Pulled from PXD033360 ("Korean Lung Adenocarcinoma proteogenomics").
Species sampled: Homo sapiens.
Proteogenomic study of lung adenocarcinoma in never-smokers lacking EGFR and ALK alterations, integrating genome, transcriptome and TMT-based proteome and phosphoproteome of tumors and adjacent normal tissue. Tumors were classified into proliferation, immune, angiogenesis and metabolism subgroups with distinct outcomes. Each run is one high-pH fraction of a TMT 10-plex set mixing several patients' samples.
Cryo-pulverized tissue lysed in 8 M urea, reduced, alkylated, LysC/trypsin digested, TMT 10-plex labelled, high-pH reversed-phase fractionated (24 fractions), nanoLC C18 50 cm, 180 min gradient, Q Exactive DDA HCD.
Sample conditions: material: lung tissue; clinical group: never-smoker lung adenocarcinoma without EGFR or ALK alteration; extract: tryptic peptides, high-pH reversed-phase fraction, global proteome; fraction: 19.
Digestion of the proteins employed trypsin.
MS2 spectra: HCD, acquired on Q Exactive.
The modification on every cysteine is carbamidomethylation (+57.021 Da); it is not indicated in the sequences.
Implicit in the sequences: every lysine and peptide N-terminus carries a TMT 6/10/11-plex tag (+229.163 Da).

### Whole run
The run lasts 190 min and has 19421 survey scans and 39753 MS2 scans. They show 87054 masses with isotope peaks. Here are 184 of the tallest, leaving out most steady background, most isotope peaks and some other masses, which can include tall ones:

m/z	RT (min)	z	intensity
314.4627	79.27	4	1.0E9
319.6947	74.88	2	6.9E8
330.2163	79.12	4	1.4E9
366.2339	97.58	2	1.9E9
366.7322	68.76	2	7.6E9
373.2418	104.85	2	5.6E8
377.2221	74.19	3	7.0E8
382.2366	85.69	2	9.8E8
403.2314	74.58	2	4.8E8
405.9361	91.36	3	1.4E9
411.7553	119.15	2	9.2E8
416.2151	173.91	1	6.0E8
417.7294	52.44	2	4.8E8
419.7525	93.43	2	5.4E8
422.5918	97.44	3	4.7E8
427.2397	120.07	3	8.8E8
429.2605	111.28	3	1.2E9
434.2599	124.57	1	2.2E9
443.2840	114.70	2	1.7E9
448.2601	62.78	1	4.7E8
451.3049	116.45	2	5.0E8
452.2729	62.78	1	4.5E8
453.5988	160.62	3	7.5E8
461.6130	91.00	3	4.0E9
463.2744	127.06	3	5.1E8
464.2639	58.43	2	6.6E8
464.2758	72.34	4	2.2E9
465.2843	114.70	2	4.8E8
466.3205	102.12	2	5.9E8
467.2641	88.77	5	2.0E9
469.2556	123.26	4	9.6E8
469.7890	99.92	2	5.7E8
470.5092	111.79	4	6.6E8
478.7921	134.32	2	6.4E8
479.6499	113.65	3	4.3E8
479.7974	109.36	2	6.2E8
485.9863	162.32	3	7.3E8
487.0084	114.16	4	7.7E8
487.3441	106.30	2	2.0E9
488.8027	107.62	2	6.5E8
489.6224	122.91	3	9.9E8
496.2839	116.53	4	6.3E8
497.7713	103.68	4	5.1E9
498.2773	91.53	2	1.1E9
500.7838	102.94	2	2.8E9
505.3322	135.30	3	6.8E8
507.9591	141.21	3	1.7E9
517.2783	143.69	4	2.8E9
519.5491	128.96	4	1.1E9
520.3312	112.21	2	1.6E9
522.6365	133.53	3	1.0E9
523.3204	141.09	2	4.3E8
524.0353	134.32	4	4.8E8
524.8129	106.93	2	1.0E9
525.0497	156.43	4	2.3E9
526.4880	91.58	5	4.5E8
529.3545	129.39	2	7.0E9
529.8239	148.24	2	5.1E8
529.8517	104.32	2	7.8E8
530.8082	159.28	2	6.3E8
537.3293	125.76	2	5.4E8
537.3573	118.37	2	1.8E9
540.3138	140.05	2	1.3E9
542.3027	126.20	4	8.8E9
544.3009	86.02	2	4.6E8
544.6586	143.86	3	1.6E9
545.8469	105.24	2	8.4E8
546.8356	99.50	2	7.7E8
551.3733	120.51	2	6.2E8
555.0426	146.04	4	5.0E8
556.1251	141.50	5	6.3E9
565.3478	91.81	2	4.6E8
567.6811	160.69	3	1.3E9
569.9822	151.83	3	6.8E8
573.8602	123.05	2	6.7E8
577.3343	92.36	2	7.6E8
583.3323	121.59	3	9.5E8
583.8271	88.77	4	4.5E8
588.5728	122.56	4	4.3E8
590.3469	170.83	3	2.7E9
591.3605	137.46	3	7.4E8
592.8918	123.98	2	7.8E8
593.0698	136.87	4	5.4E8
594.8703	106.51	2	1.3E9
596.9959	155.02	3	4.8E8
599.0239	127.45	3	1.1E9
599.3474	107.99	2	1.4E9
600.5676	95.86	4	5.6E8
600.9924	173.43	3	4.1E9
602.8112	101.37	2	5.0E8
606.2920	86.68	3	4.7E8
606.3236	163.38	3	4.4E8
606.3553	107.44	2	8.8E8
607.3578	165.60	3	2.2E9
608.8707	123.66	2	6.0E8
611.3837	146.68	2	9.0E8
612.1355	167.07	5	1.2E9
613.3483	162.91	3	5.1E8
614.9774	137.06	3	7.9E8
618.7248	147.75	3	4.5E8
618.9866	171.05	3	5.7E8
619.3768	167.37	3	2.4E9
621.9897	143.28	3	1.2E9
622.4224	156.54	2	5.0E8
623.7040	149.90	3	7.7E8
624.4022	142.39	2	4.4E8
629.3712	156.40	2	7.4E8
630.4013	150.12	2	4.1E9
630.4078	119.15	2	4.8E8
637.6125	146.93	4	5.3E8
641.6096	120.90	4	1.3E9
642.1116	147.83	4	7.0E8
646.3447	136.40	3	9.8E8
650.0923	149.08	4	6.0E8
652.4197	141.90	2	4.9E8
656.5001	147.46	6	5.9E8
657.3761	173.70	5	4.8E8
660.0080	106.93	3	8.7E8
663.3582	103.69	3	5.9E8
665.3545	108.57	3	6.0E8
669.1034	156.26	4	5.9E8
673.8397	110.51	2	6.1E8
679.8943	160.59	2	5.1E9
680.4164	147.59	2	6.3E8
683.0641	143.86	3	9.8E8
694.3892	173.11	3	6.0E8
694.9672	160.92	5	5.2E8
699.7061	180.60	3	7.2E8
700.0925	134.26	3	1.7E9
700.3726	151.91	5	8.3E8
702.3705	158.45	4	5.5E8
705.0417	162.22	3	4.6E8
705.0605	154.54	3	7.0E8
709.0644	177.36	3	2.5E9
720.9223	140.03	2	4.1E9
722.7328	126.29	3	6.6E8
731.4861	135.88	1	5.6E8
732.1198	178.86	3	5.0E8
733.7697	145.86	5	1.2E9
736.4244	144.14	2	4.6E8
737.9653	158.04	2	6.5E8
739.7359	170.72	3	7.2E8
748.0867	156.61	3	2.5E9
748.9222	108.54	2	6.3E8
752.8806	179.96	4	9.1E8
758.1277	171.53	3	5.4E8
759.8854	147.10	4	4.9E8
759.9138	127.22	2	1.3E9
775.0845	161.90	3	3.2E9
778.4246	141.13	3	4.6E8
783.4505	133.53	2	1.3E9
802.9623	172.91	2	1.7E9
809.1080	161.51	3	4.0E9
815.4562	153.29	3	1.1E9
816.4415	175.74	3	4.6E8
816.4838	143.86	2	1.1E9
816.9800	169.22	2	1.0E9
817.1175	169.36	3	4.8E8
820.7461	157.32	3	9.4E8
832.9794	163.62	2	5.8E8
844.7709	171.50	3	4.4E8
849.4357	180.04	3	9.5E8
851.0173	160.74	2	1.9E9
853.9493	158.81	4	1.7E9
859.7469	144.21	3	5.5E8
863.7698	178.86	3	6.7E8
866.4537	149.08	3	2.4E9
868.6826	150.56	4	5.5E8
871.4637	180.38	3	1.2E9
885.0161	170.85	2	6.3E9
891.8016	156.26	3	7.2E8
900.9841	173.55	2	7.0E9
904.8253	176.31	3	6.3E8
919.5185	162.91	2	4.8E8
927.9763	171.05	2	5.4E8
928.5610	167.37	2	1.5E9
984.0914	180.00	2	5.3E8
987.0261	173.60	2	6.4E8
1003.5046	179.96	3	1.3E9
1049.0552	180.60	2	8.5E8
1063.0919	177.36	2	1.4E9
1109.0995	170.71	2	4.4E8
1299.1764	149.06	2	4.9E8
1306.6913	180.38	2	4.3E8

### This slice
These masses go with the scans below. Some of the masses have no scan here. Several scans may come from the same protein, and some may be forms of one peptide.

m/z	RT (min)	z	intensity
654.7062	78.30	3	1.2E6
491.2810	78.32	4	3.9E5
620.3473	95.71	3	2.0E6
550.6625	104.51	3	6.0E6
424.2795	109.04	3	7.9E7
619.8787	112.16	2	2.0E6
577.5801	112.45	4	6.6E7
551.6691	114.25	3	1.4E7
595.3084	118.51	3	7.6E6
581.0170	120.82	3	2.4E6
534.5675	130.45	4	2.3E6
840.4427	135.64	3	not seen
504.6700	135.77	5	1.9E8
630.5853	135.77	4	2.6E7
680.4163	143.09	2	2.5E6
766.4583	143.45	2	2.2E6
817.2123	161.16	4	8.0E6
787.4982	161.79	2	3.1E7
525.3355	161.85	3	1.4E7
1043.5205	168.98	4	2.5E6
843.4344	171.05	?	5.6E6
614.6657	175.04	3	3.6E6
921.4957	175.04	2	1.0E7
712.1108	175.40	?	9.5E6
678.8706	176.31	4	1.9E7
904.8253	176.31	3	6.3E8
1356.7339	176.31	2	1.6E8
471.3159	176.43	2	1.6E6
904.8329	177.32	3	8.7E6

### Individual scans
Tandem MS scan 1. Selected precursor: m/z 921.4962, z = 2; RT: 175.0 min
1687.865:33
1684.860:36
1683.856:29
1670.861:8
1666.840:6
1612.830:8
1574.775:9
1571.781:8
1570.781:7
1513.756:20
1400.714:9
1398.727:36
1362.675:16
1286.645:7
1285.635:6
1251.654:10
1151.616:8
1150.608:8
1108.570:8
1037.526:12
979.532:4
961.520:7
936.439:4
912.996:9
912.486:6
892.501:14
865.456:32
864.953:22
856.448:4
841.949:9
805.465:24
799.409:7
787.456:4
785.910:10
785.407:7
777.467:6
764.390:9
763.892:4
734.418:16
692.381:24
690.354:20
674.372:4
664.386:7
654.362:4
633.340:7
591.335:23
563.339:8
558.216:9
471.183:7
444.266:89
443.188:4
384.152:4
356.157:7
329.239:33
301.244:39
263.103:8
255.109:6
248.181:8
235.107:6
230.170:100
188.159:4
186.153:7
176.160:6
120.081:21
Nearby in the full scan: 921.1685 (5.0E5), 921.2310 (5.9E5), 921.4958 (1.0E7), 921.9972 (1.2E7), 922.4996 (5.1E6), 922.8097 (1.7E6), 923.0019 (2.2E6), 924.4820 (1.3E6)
Annotation: 230.170 intact tag, 444.266 b2+, 301.244 a1+, 1398.727 y12+, 329.239 b1+, 805.465 b5+, 692.381 b4+, 591.335 b3+, 120.081 Imm-F, 1513.756 y13+, 690.354 b10++, 1362.675 b10-NH3+, 734.418 y6+, 892.501 b6+, 1037.526 y9+, 1251.654 y11+, 912.996 parent-H2O++ isotope, 1151.616 y10+ isotope, 1150.608 y10+, 563.339 a3+, 1108.570 b8+, 263.103 internal DF, 664.386 a4+, 799.409 b12++, 961.520 b7-H2O+, 777.467 a5+, 235.107 internal DF-CO, 912.486 parent-H2O++, 674.372 b4-H2O+, 763.892 b11++, 979.532 b7+, 787.456 b5-H2O+
Best candidate: VDFTLSSERDFALL, probability 99%
From: Complement C4-A (C4A, P0C0L4) (or a close relative)

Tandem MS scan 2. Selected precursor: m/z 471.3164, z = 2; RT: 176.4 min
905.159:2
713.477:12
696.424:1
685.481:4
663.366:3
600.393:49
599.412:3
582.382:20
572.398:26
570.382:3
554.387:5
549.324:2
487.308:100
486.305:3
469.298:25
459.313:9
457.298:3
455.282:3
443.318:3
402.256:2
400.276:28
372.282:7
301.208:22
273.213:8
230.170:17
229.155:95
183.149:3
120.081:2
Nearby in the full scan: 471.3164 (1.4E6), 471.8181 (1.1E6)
Annotation: 487.308 b3+, 229.155 y2+, 600.393 b4+, 400.276 b2+, 572.398 a4+, 469.298 b3-H2O+, 301.208 b1+, 582.382 b4-H2O+, 230.170 intact tag, 713.477 b5+, 459.313 a3+, 273.213 a1+, 372.282 a2+, 685.481 a5+
Best candidate: AVSILPL, probability 98%
From: WW domain-binding protein 11 (WBP11, Q9Y2W2)

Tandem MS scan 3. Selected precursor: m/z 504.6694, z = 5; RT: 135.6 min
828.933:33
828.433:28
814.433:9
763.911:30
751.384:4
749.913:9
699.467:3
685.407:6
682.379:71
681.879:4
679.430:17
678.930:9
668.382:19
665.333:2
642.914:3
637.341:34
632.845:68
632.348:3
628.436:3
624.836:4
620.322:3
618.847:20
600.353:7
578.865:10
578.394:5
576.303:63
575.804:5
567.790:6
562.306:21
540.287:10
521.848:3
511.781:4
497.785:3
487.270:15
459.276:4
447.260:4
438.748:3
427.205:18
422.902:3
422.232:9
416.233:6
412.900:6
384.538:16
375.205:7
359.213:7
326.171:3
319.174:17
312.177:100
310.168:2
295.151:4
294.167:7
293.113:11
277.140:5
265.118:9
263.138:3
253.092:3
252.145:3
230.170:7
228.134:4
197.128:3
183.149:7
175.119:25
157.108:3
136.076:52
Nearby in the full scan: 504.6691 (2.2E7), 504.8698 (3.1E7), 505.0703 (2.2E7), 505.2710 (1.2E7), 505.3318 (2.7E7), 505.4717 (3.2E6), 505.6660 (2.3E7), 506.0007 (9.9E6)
Annotation: 312.177 y2+, 682.379 b10++, 632.845 b9++, 576.303 b8++, 136.076 Imm-Y, 637.341 y5+, 828.933 b12++ isotope, 763.911 b11++, 828.433 b12++, 175.119 y1+, 427.205 y3+, 319.174 y5++, 384.538 b8+++, 487.270 b3+, 293.113 internal YE, 540.287 y4+, 265.118 internal YE-CO, 422.232 b9+++, 230.170 intact tag, 359.213 b1+, 600.353 b4+, 294.167 y2-H2O+, 567.790 b8-NH3++, 416.233 b2+, 751.384 y6+, 511.781 b7++, 447.260 b6++, 295.151 y2-NH3+, 459.276 a3+, 228.134 internal LN, 263.138 internal VY, 326.171 internal PLD, 253.092 internal DH, 157.108 y1-H2O+, 438.748 b6-NH3++, 310.168 y5-H2O++
Best candidate: EGAIHREELVYELNPLDHR, probability 99%
From: Complement C4-A (C4A, P0C0L4) (or a close relative)

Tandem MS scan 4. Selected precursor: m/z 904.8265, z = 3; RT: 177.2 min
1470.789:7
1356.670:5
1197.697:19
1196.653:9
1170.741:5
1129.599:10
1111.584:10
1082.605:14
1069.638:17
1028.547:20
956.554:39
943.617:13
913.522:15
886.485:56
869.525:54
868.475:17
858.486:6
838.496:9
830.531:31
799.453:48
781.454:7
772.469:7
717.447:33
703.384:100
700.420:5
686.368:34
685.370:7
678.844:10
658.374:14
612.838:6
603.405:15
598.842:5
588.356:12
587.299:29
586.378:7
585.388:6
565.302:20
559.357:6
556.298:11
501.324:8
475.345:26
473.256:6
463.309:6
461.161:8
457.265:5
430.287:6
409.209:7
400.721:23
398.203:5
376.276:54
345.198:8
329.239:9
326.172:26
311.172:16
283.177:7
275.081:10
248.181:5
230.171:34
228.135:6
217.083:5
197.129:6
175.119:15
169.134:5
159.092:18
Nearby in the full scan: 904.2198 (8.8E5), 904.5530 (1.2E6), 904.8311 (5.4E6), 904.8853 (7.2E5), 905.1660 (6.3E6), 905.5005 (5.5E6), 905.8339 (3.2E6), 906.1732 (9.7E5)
Annotation: 703.384 b5+, 869.525 y9+, 956.554 y10+, 230.171 intact tag, 326.172 internal DPL, 1028.547 b8+, 1197.697 y13+, 1069.638 y11+, 311.172 internal PGGV, 175.119 y1+, 913.522 b7+, 588.356 b4+, 1111.584 b9-H2O+, 1129.599 b9+, 329.239 b1+, 501.324 b3+, 772.469 y8+, 1470.789 y16+, 685.370 b5-H2O+, 228.135 internal GVA, 559.357 y5+, 430.287 b2+
Best candidate: VTASDPLDTLGSEGALSPGGVASLLR, probability 99%
From: Complement C4-A (C4A, P0C0L4) (or a close relative)

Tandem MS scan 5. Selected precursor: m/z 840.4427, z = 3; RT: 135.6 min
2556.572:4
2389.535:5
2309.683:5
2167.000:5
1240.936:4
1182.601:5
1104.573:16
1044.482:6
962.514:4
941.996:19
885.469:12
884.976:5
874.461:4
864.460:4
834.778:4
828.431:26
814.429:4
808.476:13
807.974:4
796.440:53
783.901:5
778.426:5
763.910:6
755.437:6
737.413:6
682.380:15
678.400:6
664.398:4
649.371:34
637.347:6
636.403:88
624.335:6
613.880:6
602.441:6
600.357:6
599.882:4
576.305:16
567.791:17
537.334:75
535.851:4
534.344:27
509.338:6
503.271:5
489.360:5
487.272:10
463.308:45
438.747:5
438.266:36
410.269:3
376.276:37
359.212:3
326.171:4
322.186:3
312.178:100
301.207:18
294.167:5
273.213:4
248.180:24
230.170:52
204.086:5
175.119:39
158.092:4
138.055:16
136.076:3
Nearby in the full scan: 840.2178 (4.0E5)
The same neutral mass as scan 3, in a different charge state and at about the same time. Recurring here: that scan's b4+, b8++, b10++, b11++, b12++, y1+, y2+ and y5+.
Annotation: 312.178 y2+, 230.170 intact tag, 175.119 y1+, 828.431 b12++, 941.996 b14++, 567.791 b8-NH3++, 576.305 b8++, 1104.573 b17++, 682.380 b10++, 487.272 b3+, 624.335 b9-NH3++, 763.910 b11++, 637.347 y5+, 737.413 b5+, 600.357 b4+, 884.976 b13++, 294.167 y2-H2O+, 503.271 b7-NH3++, 438.747 b6-NH3++, 326.171 internal PLD, 158.092 y1-NH3+, 864.460 y7+, 834.778 parent-NH3+++, 359.212 b1+, 322.186 internal AIH, 136.076 Imm-Y
Best candidate: EGAIHREELVYELNPLDHR, probability 99%
From: Complement C4-A (C4A, P0C0L4) (or a close relative)

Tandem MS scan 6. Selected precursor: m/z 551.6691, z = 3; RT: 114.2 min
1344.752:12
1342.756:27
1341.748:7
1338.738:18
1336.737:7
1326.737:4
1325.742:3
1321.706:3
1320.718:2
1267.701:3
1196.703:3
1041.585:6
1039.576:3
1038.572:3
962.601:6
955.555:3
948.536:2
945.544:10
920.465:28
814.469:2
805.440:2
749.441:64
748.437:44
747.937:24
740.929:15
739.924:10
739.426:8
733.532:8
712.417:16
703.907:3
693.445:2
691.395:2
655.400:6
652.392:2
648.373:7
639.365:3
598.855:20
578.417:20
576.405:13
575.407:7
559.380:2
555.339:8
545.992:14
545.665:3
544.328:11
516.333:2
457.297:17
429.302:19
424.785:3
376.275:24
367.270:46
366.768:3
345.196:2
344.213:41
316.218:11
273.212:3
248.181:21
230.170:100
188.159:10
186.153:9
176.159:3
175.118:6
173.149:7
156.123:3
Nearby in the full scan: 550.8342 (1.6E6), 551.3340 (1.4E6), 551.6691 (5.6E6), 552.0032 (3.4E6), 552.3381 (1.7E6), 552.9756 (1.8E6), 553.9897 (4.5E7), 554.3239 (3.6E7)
Annotation: 230.170 intact tag, 367.270 y2++, 344.213 b1+, 920.465 b6+, 376.275 y1+, 598.855 y6++, 429.302 a2+, 457.297 b2+, 545.992 parent-NH3+++, 316.218 a1+, 544.328 b3+, 555.339 y5++, 733.532 y2+, 655.400 y7++, 962.601 y4+, 545.665 parent-H2O+++, 1196.703 y6+, 424.785 y3++, 639.365 b7++, 805.440 b5+, 691.395 b4+, 516.333 a3+
Best candidate: NISFNDKK, probability 99%
From: Moesin (MSN, P26038) (or a close relative)

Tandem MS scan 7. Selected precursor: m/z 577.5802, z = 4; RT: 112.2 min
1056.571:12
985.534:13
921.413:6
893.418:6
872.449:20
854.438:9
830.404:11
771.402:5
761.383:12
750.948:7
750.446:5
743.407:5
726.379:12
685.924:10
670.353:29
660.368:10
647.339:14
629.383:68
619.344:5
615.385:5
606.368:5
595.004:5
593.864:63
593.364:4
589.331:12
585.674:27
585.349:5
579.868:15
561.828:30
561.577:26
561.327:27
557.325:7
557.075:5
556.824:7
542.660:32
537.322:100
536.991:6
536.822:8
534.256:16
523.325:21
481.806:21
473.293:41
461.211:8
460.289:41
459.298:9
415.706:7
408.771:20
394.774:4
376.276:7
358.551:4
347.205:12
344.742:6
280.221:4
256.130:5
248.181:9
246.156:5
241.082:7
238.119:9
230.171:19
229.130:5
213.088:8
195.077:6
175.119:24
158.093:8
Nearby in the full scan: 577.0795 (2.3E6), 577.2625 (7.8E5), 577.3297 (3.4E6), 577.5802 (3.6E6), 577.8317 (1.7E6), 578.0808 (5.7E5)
Annotation: 537.322 b5++, 629.383 b7++, 593.864 b6++, 460.289 y4+, 473.293 b4++, 561.828 parent-CH4SO++++ 2nd isotope, 561.327 parent-CH4SO++++, 561.577 parent-CH4SO++++ isotope, 175.119 y1+, 872.449 y8-CH4SO+, 408.771 b3++, 230.171 intact tag, 985.534 y9-CH4SO+, 589.331 y5+, 1056.571 y10-CH4SO+, 347.205 y3+, 685.924 b8++, 660.368 y6+, 158.093 y1-NH3+, 750.948 b9++ isotope, 344.742 b2++, 750.446 b9++, 229.130 y2-NH3+, 585.349 b6-NH3++, 743.407 y7-CH4SO+, 246.156 y2+
Best candidate: KTQEQLALEM(+15.99)AELTAR with an M+1 precursor, probability 90%
From: Moesin (MSN, P26038)

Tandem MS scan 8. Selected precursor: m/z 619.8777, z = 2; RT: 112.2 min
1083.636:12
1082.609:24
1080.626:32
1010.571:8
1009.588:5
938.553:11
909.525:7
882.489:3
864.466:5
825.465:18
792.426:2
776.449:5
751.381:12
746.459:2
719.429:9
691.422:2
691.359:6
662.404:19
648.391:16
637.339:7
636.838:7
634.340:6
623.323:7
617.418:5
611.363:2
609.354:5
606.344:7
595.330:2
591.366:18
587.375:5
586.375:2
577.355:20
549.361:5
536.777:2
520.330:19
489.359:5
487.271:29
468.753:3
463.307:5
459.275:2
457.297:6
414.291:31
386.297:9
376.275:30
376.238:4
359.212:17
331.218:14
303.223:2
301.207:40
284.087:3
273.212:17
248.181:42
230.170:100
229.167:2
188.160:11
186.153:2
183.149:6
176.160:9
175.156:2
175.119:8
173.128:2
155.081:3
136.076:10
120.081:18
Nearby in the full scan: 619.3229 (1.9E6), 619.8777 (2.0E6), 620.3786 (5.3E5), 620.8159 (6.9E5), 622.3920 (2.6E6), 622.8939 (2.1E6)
Annotation: 230.170 intact tag, 301.207 b1+, 414.291 b2+, 376.275 y1+, 577.355 b3+, 662.404 y5+, 520.330 y3+, 825.465 y6+, 591.366 y4+, 273.212 a1+, 648.391 b4+, 938.553 y7+, 136.076 Imm-Y, 719.429 b5+, 386.297 a2+, 463.307 y2+, 776.449 b6+, 549.361 a3+, 611.363 parent-NH3++
Best candidate: ALYAAGSK, probability 99%
From: Complement C4-A (C4A, P0C0L4) (or a close relative)

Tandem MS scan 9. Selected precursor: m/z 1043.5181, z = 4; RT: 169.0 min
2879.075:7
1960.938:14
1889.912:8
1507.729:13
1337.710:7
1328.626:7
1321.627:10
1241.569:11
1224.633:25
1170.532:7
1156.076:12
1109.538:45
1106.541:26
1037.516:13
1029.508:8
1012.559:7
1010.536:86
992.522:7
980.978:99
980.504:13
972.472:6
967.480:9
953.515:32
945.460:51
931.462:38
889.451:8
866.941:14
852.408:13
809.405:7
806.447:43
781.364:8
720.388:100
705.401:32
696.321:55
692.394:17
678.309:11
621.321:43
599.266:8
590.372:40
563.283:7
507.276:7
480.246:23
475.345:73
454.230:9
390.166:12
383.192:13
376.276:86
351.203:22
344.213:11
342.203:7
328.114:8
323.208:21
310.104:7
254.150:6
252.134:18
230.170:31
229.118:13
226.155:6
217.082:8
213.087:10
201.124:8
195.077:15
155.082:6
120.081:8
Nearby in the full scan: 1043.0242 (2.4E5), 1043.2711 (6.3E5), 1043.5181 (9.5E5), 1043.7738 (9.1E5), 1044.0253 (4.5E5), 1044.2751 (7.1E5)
Annotation: 720.388 b4+, 1010.536 y7+, 376.276 y1+, 475.345 y2+, 1109.538 b7+, 621.321 b3+, 806.447 y5+, 590.372 y3+, 953.515 y6+, 705.401 y4+, 230.170 intact tag, 1224.633 y9+, 692.394 a4+, 980.504 b6+, 1507.729 b11+, 229.118 internal VE, 390.166 internal PYE, 344.213 b1+, 213.087 internal PD, 1321.627 b9+, 120.081 Imm-F, 217.082 internal TD, 201.124 internal VE-CO, 889.451 y14-H2O++, 992.522 y7-H2O+, 1337.710 y10+, 342.203 internal DLI, 507.276 b2+
Best candidate: NYNVPYEPDSVVMAEAPP(+15.99)GVETDLIDVGFTDDVK with an M+1 precursor, probability 70%; alternatively NYNVPYEPDSVVM(+15.99)AEAPPGVETDLIDVGFTDDVK with an M+1 precursor, probability 20%
The site of the modification is ambiguous.
From: IST1 homolog (IST1, P53990)

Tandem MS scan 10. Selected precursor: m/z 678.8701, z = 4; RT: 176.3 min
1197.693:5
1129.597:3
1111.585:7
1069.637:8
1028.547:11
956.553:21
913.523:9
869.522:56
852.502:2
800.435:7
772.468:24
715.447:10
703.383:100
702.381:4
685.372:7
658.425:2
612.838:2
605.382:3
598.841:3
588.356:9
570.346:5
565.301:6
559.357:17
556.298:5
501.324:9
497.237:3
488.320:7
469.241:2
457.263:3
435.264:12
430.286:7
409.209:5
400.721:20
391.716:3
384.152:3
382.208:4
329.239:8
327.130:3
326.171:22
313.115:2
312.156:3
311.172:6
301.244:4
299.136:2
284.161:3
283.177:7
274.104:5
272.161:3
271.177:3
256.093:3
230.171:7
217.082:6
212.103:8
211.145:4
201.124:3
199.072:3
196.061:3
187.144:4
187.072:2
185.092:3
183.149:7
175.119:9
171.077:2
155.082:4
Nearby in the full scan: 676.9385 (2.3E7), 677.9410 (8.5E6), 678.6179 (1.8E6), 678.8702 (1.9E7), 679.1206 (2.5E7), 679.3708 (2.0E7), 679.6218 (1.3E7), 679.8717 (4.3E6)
The same neutral mass as scan 4, at another charge. Recurring here: that scan's b9+, y1+, y5+, y8+, y9+, y10+, y11+ and y13+.
Annotation: 703.383 b5+, 869.522 y9+, 772.468 y8+, 326.171 internal DPL, 956.553 y10+, 559.357 y5+, 435.264 y9++, 1028.547 b8+, 715.447 y7+, 588.356 b4+, 501.324 b3+, 913.523 b7+, 175.119 y1+, 1069.637 y11+, 329.239 b1+, 212.103 internal PGG, 685.372 b5-H2O+, 800.435 b6+, 488.320 y4+, 1111.585 b9-H2O+, 230.171 intact tag, 430.286 b2+, 183.149 internal PL-CO, 217.082 internal DT, 311.172 internal PGGV, 274.104 internal ASD, 1197.693 y13+, 570.346 b4-H2O+, 211.145 internal PL, 155.082 internal PG, 301.244 a1+, 382.208 internal PGGVA, 201.124 internal LS, 185.092 internal SP, 256.093 internal ASD-H2O, 1129.597 b9+, 199.072 internal DT-H2O, 272.161 internal TLG, 271.177 y2-NH3+, 187.072 internal EG, 658.425 y6+, 852.502 y9-NH3+, 299.136 internal SPGG, 469.241 internal PGGVAS
Best candidate: VTASDPLDTLGSEGALSPGGVASLLR, probability 99%
From: Complement C4-A (C4A, P0C0L4) (or a close relative)

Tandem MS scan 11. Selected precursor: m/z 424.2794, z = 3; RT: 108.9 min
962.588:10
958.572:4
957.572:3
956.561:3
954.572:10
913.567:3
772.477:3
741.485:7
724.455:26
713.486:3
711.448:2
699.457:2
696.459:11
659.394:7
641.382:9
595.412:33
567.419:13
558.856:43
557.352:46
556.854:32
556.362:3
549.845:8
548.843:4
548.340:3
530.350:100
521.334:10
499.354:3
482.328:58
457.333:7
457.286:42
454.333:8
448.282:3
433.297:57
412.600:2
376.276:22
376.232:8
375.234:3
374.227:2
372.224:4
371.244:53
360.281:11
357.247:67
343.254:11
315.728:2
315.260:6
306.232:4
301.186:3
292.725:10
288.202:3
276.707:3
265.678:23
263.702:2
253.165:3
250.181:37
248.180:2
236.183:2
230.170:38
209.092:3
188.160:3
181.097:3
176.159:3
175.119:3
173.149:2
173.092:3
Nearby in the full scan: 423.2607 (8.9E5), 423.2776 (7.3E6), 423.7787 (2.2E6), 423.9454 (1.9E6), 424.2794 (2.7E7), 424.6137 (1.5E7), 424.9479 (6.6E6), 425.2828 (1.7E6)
Annotation: 530.350 y3+, 482.328 b2-NH3+, 433.297 y2+, 371.244 b4++, 230.170 intact tag, 250.181 b2++, 595.412 b3-NH3+, 724.455 b4-NH3+, 265.678 y3++, 376.276 y1+, 343.254 b1+, 641.382 y4-H2O+, 659.394 y4+, 741.485 b4+, 315.260 a1+, 713.486 a4+, 448.282 b6++, 772.477 y5+, 499.354 b2+
Best candidate: LRLEPGK, probability 95%
From: Complement C4-A (C4A, P0C0L4) (or a close relative)

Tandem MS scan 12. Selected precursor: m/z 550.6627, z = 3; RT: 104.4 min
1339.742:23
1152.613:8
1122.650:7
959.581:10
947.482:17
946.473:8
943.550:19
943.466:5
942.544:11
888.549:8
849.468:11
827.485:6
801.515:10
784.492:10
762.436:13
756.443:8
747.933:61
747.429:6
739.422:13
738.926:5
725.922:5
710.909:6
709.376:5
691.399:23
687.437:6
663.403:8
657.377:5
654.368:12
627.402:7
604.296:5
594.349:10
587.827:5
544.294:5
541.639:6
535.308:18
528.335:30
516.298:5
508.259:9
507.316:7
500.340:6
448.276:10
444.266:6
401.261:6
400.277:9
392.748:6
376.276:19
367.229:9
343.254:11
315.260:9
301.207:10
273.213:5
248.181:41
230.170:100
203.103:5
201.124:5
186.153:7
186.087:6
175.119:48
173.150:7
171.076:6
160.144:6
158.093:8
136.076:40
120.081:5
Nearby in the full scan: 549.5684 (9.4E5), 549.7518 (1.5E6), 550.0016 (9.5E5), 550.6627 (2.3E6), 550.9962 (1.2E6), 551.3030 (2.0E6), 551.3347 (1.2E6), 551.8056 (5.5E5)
Annotation: 230.170 intact tag, 175.119 y1+, 136.076 Imm-Y, 528.335 b3+, 691.399 b4+, 762.436 b5+, 654.368 y10++, 343.254 b1+, 849.468 b6+, 801.515 y5+, 959.581 y7+, 784.492 y5-NH3+, 315.260 a1+, 400.277 b2+, 663.403 a4+, 888.549 y6+, 158.093 y1-NH3+, 627.402 internal PTAK, 1122.650 y8+, 500.340 a3+, 392.748 y5-NH3++, 687.437 y4-NH3+, 401.261 y5++
Best candidate: LGQYASPTAKR, probability 99%
From: Complement C4-A (C4A, P0C0L4) (or a close relative)

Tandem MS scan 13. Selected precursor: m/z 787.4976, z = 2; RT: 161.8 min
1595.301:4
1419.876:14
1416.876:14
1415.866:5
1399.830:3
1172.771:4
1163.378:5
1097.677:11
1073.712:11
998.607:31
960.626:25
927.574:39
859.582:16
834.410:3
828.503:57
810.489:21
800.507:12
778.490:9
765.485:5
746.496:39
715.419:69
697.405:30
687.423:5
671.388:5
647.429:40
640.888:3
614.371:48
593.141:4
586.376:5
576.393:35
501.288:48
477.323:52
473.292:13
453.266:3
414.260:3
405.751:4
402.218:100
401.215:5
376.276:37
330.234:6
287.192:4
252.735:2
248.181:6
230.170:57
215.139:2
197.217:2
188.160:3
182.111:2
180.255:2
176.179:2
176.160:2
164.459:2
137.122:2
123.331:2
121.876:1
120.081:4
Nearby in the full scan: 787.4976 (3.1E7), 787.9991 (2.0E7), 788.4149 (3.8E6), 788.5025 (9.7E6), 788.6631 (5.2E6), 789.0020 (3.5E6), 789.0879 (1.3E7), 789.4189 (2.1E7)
Annotation: 402.218 b2+, 715.419 b5+, 828.503 b6+, 230.170 intact tag, 477.323 y2+, 614.371 b4+, 501.288 b3+, 647.429 y4+, 746.496 y5+, 927.574 b7+, 376.276 y1+, 576.393 y3+, 998.607 b8+, 697.405 b5-H2O+, 960.626 y7+, 810.489 b6-H2O+, 859.582 y6+, 473.292 a3+, 800.507 a6+, 1097.677 b9+, 1073.712 y8+, 778.490 parent-H2O++, 586.376 a4+, 687.423 a5+, 287.192 b1+, 1172.771 y9+, 215.139 internal LT
Best candidate: GDVLTIVAVTK, probability 99%
From: Tyrosine-protein kinase CSK (CSK, P41240)

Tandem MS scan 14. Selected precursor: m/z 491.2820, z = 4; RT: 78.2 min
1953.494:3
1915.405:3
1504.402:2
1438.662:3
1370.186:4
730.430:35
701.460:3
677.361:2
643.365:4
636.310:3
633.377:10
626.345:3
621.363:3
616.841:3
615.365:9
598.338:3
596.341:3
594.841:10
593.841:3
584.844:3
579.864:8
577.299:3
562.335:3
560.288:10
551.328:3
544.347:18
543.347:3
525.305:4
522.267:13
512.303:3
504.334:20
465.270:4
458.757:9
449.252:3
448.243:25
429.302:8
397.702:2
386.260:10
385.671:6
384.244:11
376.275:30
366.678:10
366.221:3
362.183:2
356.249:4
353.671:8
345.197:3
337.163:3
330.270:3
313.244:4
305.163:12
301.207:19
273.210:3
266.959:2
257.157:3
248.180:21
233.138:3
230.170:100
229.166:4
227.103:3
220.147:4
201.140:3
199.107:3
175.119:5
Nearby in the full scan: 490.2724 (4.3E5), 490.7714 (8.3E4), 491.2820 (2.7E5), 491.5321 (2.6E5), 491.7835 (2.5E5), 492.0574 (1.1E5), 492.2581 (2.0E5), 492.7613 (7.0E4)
Annotation: 230.170 intact tag, 730.430 y4+, 376.275 y1+, 448.243 b2+, 504.334 y2+, 301.207 b1+, 544.347 y5++, 384.244 b2-CH4SO+, 633.377 y3+, 615.365 y3-H2O+, 579.864 y6++, 273.210 a1+, 512.303 b3-CH4SO+, 543.347 internal NAK, 626.345 b4-CH4SO+, 616.841 b7++
Best candidate: AM(+15.99)QNNAKPEQK, probability 99%
From: Proteasomal ubiquitin receptor ADRM1 (ADRM1, Q16186)

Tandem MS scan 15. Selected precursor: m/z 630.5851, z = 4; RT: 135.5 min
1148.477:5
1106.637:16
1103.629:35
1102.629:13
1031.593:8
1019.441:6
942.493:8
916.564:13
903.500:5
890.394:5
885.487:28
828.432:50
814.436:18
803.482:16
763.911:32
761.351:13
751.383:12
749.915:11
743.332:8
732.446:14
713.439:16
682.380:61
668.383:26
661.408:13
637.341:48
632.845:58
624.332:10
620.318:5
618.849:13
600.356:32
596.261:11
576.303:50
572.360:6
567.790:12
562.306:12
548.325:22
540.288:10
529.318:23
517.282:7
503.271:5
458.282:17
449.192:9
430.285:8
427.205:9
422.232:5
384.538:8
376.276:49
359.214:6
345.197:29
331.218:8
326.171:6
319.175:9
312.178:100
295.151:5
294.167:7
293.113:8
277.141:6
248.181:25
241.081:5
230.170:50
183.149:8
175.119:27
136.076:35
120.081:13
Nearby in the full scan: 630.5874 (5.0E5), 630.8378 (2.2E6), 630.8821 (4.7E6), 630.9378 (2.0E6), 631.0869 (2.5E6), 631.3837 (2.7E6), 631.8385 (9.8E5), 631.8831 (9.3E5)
Same neutral mass as scan 3, in a different charge state and at about the same time. The peaks in common include that scan's b12++, y1+, y2+, y3+, y4+, y5+, y5++ and y6+.
Annotation: 312.178 y2+, 682.380 b10++, 632.845 b9++, 828.432 b12++, 230.170 intact tag, 576.303 b8++, 637.341 y5+, 136.076 Imm-Y, 600.356 b4+, 763.911 b11++, 175.119 y1+, 567.790 b8-NH3++, 751.383 y6+, 540.288 y4+, 624.332 b9-NH3++, 427.205 y3+, 319.175 y5++, 331.218 a1+, 293.113 internal YE, 384.538 b8+++, 294.167 y2-H2O+, 326.171 internal PLD, 572.360 a4+, 359.214 b1+, 503.271 b7-NH3++, 295.151 y2-NH3+, 620.318 y5-NH3+, 422.232 b9+++
Best candidate: EGAIHREELVYELNPLDHR, probability 98%
From: Complement C4-A (C4A, P0C0L4) (or a close relative)
Probable second peptide in the scan: DLAALGDK (2+), giving 376.276 y1+, 458.282 b2+, 529.318 b3+, 548.325 y3+, 661.408 y4+, 713.439 b5+, 732.446 y5+, 803.482 y6+, 885.487 b7+, 916.564 y7+

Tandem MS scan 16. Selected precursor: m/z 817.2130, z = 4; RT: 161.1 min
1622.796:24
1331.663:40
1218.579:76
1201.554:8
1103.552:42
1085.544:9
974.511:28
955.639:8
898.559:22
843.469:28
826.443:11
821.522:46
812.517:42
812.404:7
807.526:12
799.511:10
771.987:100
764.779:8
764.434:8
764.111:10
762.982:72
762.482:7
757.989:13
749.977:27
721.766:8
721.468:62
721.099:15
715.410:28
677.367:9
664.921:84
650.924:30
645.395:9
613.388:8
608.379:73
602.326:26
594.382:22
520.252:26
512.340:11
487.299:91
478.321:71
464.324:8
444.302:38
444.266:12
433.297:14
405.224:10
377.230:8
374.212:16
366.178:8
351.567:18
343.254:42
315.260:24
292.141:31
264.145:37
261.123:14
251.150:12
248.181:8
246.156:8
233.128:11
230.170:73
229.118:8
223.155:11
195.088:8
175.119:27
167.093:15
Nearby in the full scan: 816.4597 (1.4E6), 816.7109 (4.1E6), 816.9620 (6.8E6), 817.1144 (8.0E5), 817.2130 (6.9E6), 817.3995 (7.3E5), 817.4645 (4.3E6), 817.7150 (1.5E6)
Annotation: 771.987 b10++, 487.299 y4+, 664.921 b8++, 1218.579 y10+, 608.379 b7++, 230.170 intact tag, 762.982 b10-H2O++, 478.321 b5++, 721.468 b9++, 821.522 b11++, 343.254 b1+, 1103.552 y9+, 812.517 b11-H2O++, 1331.663 y11+, 444.302 b2+, 292.141 internal PGH, 974.511 y8+, 715.410 y6+, 843.469 y7+, 175.119 y1+, 520.252 internal PGHLD, 602.326 y5+, 1622.796 y14+, 315.260 a1+, 898.559 b13++, 374.212 y3+, 167.093 internal GH-CO, 721.099 b16+++, 261.123 internal PY, 251.150 internal HL, 512.340 internal PGK, 223.155 internal HL-CO, 826.443 y7-NH3+, 233.128 internal PY-CO, 764.111 b17+++, 405.224 internal PGHL, 1085.544 y9-H2O+, 195.088 internal GH, 229.118 internal LD, 613.388 internal TPGK, 366.178 internal HLD, 955.639 b5+, 1201.554 y10-NH3+, 246.156 y2+
Best candidate: ITPGKPYILTVPGHLDEMQLDIQAR with an M+2 precursor, probability 99%
From: Complement C4-A (C4A, P0C0L4) (or a close relative)

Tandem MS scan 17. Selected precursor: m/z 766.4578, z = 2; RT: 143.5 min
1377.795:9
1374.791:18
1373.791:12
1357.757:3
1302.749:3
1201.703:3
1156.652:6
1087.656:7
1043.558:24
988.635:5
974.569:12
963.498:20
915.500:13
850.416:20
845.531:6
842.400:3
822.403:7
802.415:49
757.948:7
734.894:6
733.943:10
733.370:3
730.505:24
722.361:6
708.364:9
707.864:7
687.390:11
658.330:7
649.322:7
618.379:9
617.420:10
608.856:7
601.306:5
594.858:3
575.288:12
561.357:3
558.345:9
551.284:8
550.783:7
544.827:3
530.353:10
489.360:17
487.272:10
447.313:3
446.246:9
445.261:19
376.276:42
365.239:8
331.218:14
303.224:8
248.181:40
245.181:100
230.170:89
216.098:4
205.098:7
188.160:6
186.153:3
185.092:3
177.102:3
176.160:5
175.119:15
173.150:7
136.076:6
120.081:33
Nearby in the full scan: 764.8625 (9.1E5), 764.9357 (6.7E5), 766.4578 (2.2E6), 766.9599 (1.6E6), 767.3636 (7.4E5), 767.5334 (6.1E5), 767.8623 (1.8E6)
Annotation: 230.170 intact tag, 802.415 b5+, 376.276 y1+, 1043.558 b7+, 730.505 y4+, 445.261 b2+, 489.360 y2+, 331.218 b1+, 915.500 b6+, 974.569 y6+, 687.390 b4+, 530.353 a3+, 617.420 y3+, 558.345 b3+, 303.224 a1+, 1087.656 y7+, 757.948 parent-NH3++, 845.531 y5+, 1156.652 b8+, 1201.703 y8+
Best candidate: TNIEDLQIK, probability 99%
From: Lysine-specific demethylase RSBN1L (RSBN1L, Q6PCB5)

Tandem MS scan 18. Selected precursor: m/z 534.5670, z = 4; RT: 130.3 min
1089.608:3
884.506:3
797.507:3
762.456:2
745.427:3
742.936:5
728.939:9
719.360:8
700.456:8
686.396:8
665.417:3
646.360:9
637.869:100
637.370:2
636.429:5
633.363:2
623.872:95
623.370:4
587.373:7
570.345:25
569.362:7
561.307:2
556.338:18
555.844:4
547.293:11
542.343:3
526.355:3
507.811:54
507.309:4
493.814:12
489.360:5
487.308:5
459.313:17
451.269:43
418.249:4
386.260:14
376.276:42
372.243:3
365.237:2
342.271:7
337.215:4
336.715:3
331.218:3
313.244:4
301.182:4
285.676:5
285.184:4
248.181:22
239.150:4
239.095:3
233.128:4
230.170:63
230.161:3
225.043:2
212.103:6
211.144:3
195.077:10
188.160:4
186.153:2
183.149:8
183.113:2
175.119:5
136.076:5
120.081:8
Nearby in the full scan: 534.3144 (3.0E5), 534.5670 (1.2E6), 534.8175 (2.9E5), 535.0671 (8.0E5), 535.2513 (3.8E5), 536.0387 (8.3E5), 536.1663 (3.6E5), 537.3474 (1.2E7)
Annotation: 637.869 b9++, 230.170 intact tag, 507.811 b7++, 451.269 b6++, 376.276 y1+, 556.338 b8++, 459.313 y2-CH4SO+, 547.293 b3+, 646.360 b4+, 183.149 internal LP-CO, 700.456 y4-CH4SO+, 686.396 b10++, 587.373 y3-CH4SO+, 742.936 b11++, 136.076 Imm-Y, 418.249 b2+, 884.506 b6-NH3+, 331.218 b1+, 745.427 b5+, 211.144 internal LP, 797.507 y5-CH4SO+, 633.363 y3-H2O+
Best candidate: TSEVVRLPYPLQM(+15.99)K, probability 90%
From: Endoplasmic reticulum membrane protein complex subunit 7 (EMC7, Q9NPA0)

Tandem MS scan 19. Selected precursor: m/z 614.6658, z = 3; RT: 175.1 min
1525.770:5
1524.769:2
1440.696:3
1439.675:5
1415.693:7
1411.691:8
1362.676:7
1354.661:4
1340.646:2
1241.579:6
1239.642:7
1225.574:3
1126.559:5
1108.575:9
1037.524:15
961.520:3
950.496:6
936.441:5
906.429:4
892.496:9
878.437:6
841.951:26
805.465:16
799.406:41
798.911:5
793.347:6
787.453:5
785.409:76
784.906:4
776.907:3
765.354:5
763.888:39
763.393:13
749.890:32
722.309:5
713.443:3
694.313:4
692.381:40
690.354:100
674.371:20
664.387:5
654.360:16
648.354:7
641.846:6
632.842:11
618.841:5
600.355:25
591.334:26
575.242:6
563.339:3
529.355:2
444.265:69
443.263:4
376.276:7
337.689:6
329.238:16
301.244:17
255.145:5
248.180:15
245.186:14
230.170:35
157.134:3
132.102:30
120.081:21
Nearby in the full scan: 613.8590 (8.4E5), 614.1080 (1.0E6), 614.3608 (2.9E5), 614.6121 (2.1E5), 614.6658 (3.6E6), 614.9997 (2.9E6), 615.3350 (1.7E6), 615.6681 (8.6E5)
Same neutral mass as scan 1, in a different charge state and at about the same time. The peaks in common include that scan's b4+, b5+, b6+, b8+, b10++, b11++, b12++ and y9+.
Annotation: 690.354 b10++, 444.265 b2+, 799.406 b12++, 692.381 b4+, 763.888 b11++, 230.170 intact tag, 132.102 y1+, 591.334 b3+, 120.081 Imm-F, 674.371 b4-H2O+, 301.244 a1+, 805.465 b5+, 329.238 b1+, 1037.524 y9+, 245.186 y2+, 632.842 b9++, 892.496 b6+, 1108.575 b8+, 1362.676 b10-NH3+, 950.496 y8+, 664.387 a4+, 787.453 b5-H2O+, 961.520 b7-H2O+, 563.339 a3+
Best candidate: VDFTLSSERDFALL, probability 99%
From: Complement C4-A (C4A, P0C0L4) (or a close relative)

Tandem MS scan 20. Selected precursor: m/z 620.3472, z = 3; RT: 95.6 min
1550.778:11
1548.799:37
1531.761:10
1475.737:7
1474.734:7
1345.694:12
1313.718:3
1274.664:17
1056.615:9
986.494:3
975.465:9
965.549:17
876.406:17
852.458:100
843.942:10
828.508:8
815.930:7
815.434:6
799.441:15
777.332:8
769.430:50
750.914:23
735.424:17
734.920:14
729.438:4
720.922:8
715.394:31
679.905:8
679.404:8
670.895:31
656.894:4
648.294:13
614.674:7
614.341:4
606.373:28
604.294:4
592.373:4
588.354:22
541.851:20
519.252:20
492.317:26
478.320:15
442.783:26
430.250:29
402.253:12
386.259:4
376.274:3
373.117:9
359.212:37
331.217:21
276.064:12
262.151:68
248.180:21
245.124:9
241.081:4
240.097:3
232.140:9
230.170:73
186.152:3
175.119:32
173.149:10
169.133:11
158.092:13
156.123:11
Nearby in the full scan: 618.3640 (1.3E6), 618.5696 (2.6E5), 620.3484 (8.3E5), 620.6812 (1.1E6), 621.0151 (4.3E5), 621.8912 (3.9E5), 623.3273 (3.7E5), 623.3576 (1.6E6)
Annotation: 230.170 intact tag, 262.151 y2+, 359.212 b1+, 175.119 y1+, 715.394 y10++, 670.895 b8++, 430.250 b2+, 606.373 b7++, 492.317 b5++, 442.783 b4++, 750.914 y11++, 331.217 a1+, 541.851 b6++, 519.252 y4+, 876.406 y7+, 735.424 b9++ isotope, 799.441 b10++, 734.920 b9++, 648.294 y5+, 158.092 y1-NH3+, 402.253 a2+, 975.465 y8+, 245.124 y2-NH3+, 777.332 y6+, 614.674 parent-NH3+++, 614.341 parent-H2O+++
Best candidate: EAPKVVEEQESR, probability 99%
From: Complement C4-A (C4A, P0C0L4) (or a close relative)

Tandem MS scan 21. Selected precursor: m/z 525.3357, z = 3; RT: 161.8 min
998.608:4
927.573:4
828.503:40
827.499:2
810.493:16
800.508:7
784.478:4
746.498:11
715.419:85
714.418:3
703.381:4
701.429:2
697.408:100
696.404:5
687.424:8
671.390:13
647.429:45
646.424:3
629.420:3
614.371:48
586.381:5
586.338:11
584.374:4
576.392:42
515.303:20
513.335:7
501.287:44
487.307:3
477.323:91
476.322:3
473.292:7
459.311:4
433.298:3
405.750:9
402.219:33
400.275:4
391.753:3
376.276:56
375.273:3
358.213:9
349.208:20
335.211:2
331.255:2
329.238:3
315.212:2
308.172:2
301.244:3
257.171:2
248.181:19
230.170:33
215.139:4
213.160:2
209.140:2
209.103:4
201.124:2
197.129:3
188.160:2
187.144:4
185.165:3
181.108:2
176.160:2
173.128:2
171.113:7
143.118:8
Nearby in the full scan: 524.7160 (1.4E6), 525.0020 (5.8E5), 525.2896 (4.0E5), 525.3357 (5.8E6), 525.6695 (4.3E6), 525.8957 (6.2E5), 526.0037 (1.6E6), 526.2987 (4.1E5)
The same neutral mass as scan 13, in a different charge state and at about the same time. Recurring here: that scan's b6+, b7+, b8+, y1+, y2+, y3+, y4+ and y5+.
Annotation: 697.408 b5-H2O+, 477.323 y2+, 715.419 b5+, 376.276 y1+, 614.371 b4+, 647.429 y4+, 501.287 b3+, 576.392 y3+, 828.503 b6+, 230.170 intact tag, 402.219 b2+, 810.493 b6-H2O+, 746.498 y5+, 143.118 internal VA-CO, 687.424 a5+, 800.508 a6+, 171.113 internal VA, 473.292 a3+, 927.573 b7+, 998.608 b8+, 187.144 internal LT-CO, 215.139 internal LT, 459.311 y2-H2O+, 197.129 internal LT-H2O, 185.165 internal VL-CO, 629.420 y4-H2O+, 213.160 internal VL, 201.124 internal VT, 315.212 y4-H2O++, 173.128 internal VT-CO
Best candidate: GDVLTIVAVTK, probability 99%
From: Tyrosine-protein kinase CSK (CSK, P41240)

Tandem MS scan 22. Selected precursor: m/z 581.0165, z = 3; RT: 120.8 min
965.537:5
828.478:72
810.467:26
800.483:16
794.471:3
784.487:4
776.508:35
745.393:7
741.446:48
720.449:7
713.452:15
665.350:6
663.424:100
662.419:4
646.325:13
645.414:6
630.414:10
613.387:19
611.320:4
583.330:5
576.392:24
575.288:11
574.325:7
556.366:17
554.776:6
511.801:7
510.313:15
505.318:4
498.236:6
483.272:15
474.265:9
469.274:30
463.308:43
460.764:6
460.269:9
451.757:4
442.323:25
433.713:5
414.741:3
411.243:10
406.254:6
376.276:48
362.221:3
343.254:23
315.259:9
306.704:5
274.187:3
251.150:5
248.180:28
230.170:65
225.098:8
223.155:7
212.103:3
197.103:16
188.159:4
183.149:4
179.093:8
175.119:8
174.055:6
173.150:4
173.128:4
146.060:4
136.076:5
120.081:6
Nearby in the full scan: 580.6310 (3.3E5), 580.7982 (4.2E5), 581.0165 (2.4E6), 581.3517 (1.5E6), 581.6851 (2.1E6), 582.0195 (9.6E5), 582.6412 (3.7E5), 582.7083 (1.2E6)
Annotation: 663.424 y4+, 828.478 b6+, 230.170 intact tag, 376.276 y1+, 741.446 b5+, 463.308 y2+, 776.508 y5+, 810.467 b6-H2O+, 442.323 b2+, 576.392 y3+, 343.254 b1+, 613.387 b4+, 556.366 b3+, 800.483 a6+, 197.103 internal SH-CO, 713.452 a5+, 483.272 b7++, 474.265 b7-H2O++, 315.259 a1+, 225.098 internal SH, 223.155 y2-H2O++, 574.325 b9-H2O++, 645.414 y4-H2O+, 583.330 b9++, 251.150 internal HI, 965.537 b7+
Best candidate: LVNGQSHISLSK, probability 99%
From: Complement C4-A (C4A, P0C0L4) (or a close relative)

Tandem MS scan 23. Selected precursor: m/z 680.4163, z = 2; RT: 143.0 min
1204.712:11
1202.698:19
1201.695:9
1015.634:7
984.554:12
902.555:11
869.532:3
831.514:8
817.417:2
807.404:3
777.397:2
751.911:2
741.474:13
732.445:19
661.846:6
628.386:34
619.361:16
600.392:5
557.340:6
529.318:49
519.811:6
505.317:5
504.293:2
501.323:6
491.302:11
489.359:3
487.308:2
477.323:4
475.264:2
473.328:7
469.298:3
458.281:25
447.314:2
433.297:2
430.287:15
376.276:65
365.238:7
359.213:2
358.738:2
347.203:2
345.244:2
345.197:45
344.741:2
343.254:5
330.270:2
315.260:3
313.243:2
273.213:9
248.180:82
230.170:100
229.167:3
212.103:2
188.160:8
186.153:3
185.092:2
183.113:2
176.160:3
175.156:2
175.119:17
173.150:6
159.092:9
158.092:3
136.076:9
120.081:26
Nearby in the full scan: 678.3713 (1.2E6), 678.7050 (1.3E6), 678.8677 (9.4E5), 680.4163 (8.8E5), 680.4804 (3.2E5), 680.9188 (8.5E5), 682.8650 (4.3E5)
Annotation: 230.170 intact tag, 376.276 y1+, 529.318 b3+, 345.197 b1+, 628.386 b4+, 458.281 b2+, 732.445 y4+, 619.361 y3+, 430.287 a2+, 741.474 b5+, 984.554 b7+, 491.302 y2+, 902.555 y6+, 831.514 y5+, 1015.634 y7+, 501.323 a3+, 600.392 a4+, 869.532 b6+
Best candidate: DLAVLQDK, probability 99%
From: Disabled homolog 2-interacting protein (DAB2IP, Q5VWQ8)

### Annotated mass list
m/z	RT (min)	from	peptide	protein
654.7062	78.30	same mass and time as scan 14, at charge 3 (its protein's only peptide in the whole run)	AM(+15.99)QNNAKPEQK	ADRM1 (rests on one peptide)
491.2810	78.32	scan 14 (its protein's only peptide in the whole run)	AM(+15.99)QNNAKPEQK	ADRM1 (rests on one peptide)
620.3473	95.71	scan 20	EAPKVVEEQESR	C4A (or a close relative)
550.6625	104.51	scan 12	LGQYASPTAKR	C4A (or a close relative)
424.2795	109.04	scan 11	LRLEPGK	C4A (or a close relative)
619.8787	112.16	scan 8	ALYAAGSK	C4A (or a close relative)
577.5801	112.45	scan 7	KTQEQLALEM(+15.99)AELTAR with an M+1 precursor	MSN
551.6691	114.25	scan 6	NISFNDKK	MSN (or a close relative)
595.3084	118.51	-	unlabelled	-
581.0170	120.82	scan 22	LVNGQSHISLSK	C4A (or a close relative)
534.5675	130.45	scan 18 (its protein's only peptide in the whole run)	TSEVVRLPYPLQM(+15.99)K	EMC7 (rests on one peptide)
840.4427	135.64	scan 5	EGAIHREELVYELNPLDHR	C4A (or a close relative)
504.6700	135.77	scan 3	EGAIHREELVYELNPLDHR	C4A (or a close relative)
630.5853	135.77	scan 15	EGAIHREELVYELNPLDHR	C4A (or a close relative)
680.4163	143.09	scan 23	DLAVLQDK	DAB2IP
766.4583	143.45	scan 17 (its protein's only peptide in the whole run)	TNIEDLQIK	RSBN1L (rests on one peptide)
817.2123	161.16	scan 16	ITPGKPYILTVPGHLDEMQLDIQAR with an M+2 precursor	C4A (or a close relative)
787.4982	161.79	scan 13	GDVLTIVAVTK	CSK
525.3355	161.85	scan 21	GDVLTIVAVTK	CSK
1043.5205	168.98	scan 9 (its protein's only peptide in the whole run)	NYNVPYEPDSVVMAEAPP(+15.99)GVETDLIDVGFTDDVK with an M+1 precursor (site uncertain)	IST1 (rests on one peptide)
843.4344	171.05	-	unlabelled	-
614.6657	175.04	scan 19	VDFTLSSERDFALL	C4A (or a close relative)
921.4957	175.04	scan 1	VDFTLSSERDFALL	C4A (or a close relative)
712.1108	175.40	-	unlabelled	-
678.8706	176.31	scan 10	VTASDPLDTLGSEGALSPGGVASLLR	C4A (or a close relative)
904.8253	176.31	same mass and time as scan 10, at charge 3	VTASDPLDTLGSEGALSPGGVASLLR	C4A (or a close relative)
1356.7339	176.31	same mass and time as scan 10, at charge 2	VTASDPLDTLGSEGALSPGGVASLLR	C4A (or a close relative)
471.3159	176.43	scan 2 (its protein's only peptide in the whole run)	AVSILPL	WBP11 (rests on one peptide)
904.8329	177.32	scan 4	VTASDPLDTLGSEGALSPGGVASLLR	C4A (or a close relative)

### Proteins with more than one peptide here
- Scans 1, 3, 4, 5, 8, 10, 11, 12, 15, 16, 19, 20 and 22: 9 peptides of Complement C4-A (C4A, P0C0L4). These scans cover residues 72-85, 245-269, 305-316, 607-614, 691-701, 936-954, 980-1005, 1454-1465 and 1675-1681 of its 1744 residues. Each could also come from a close relative.
- Scans 6 and 7: 2 peptides of Moesin (MSN, P26038). These scans cover residues 247-254 and 412-427 of its 577 residues. 1 of the peptides could also come from a close relative.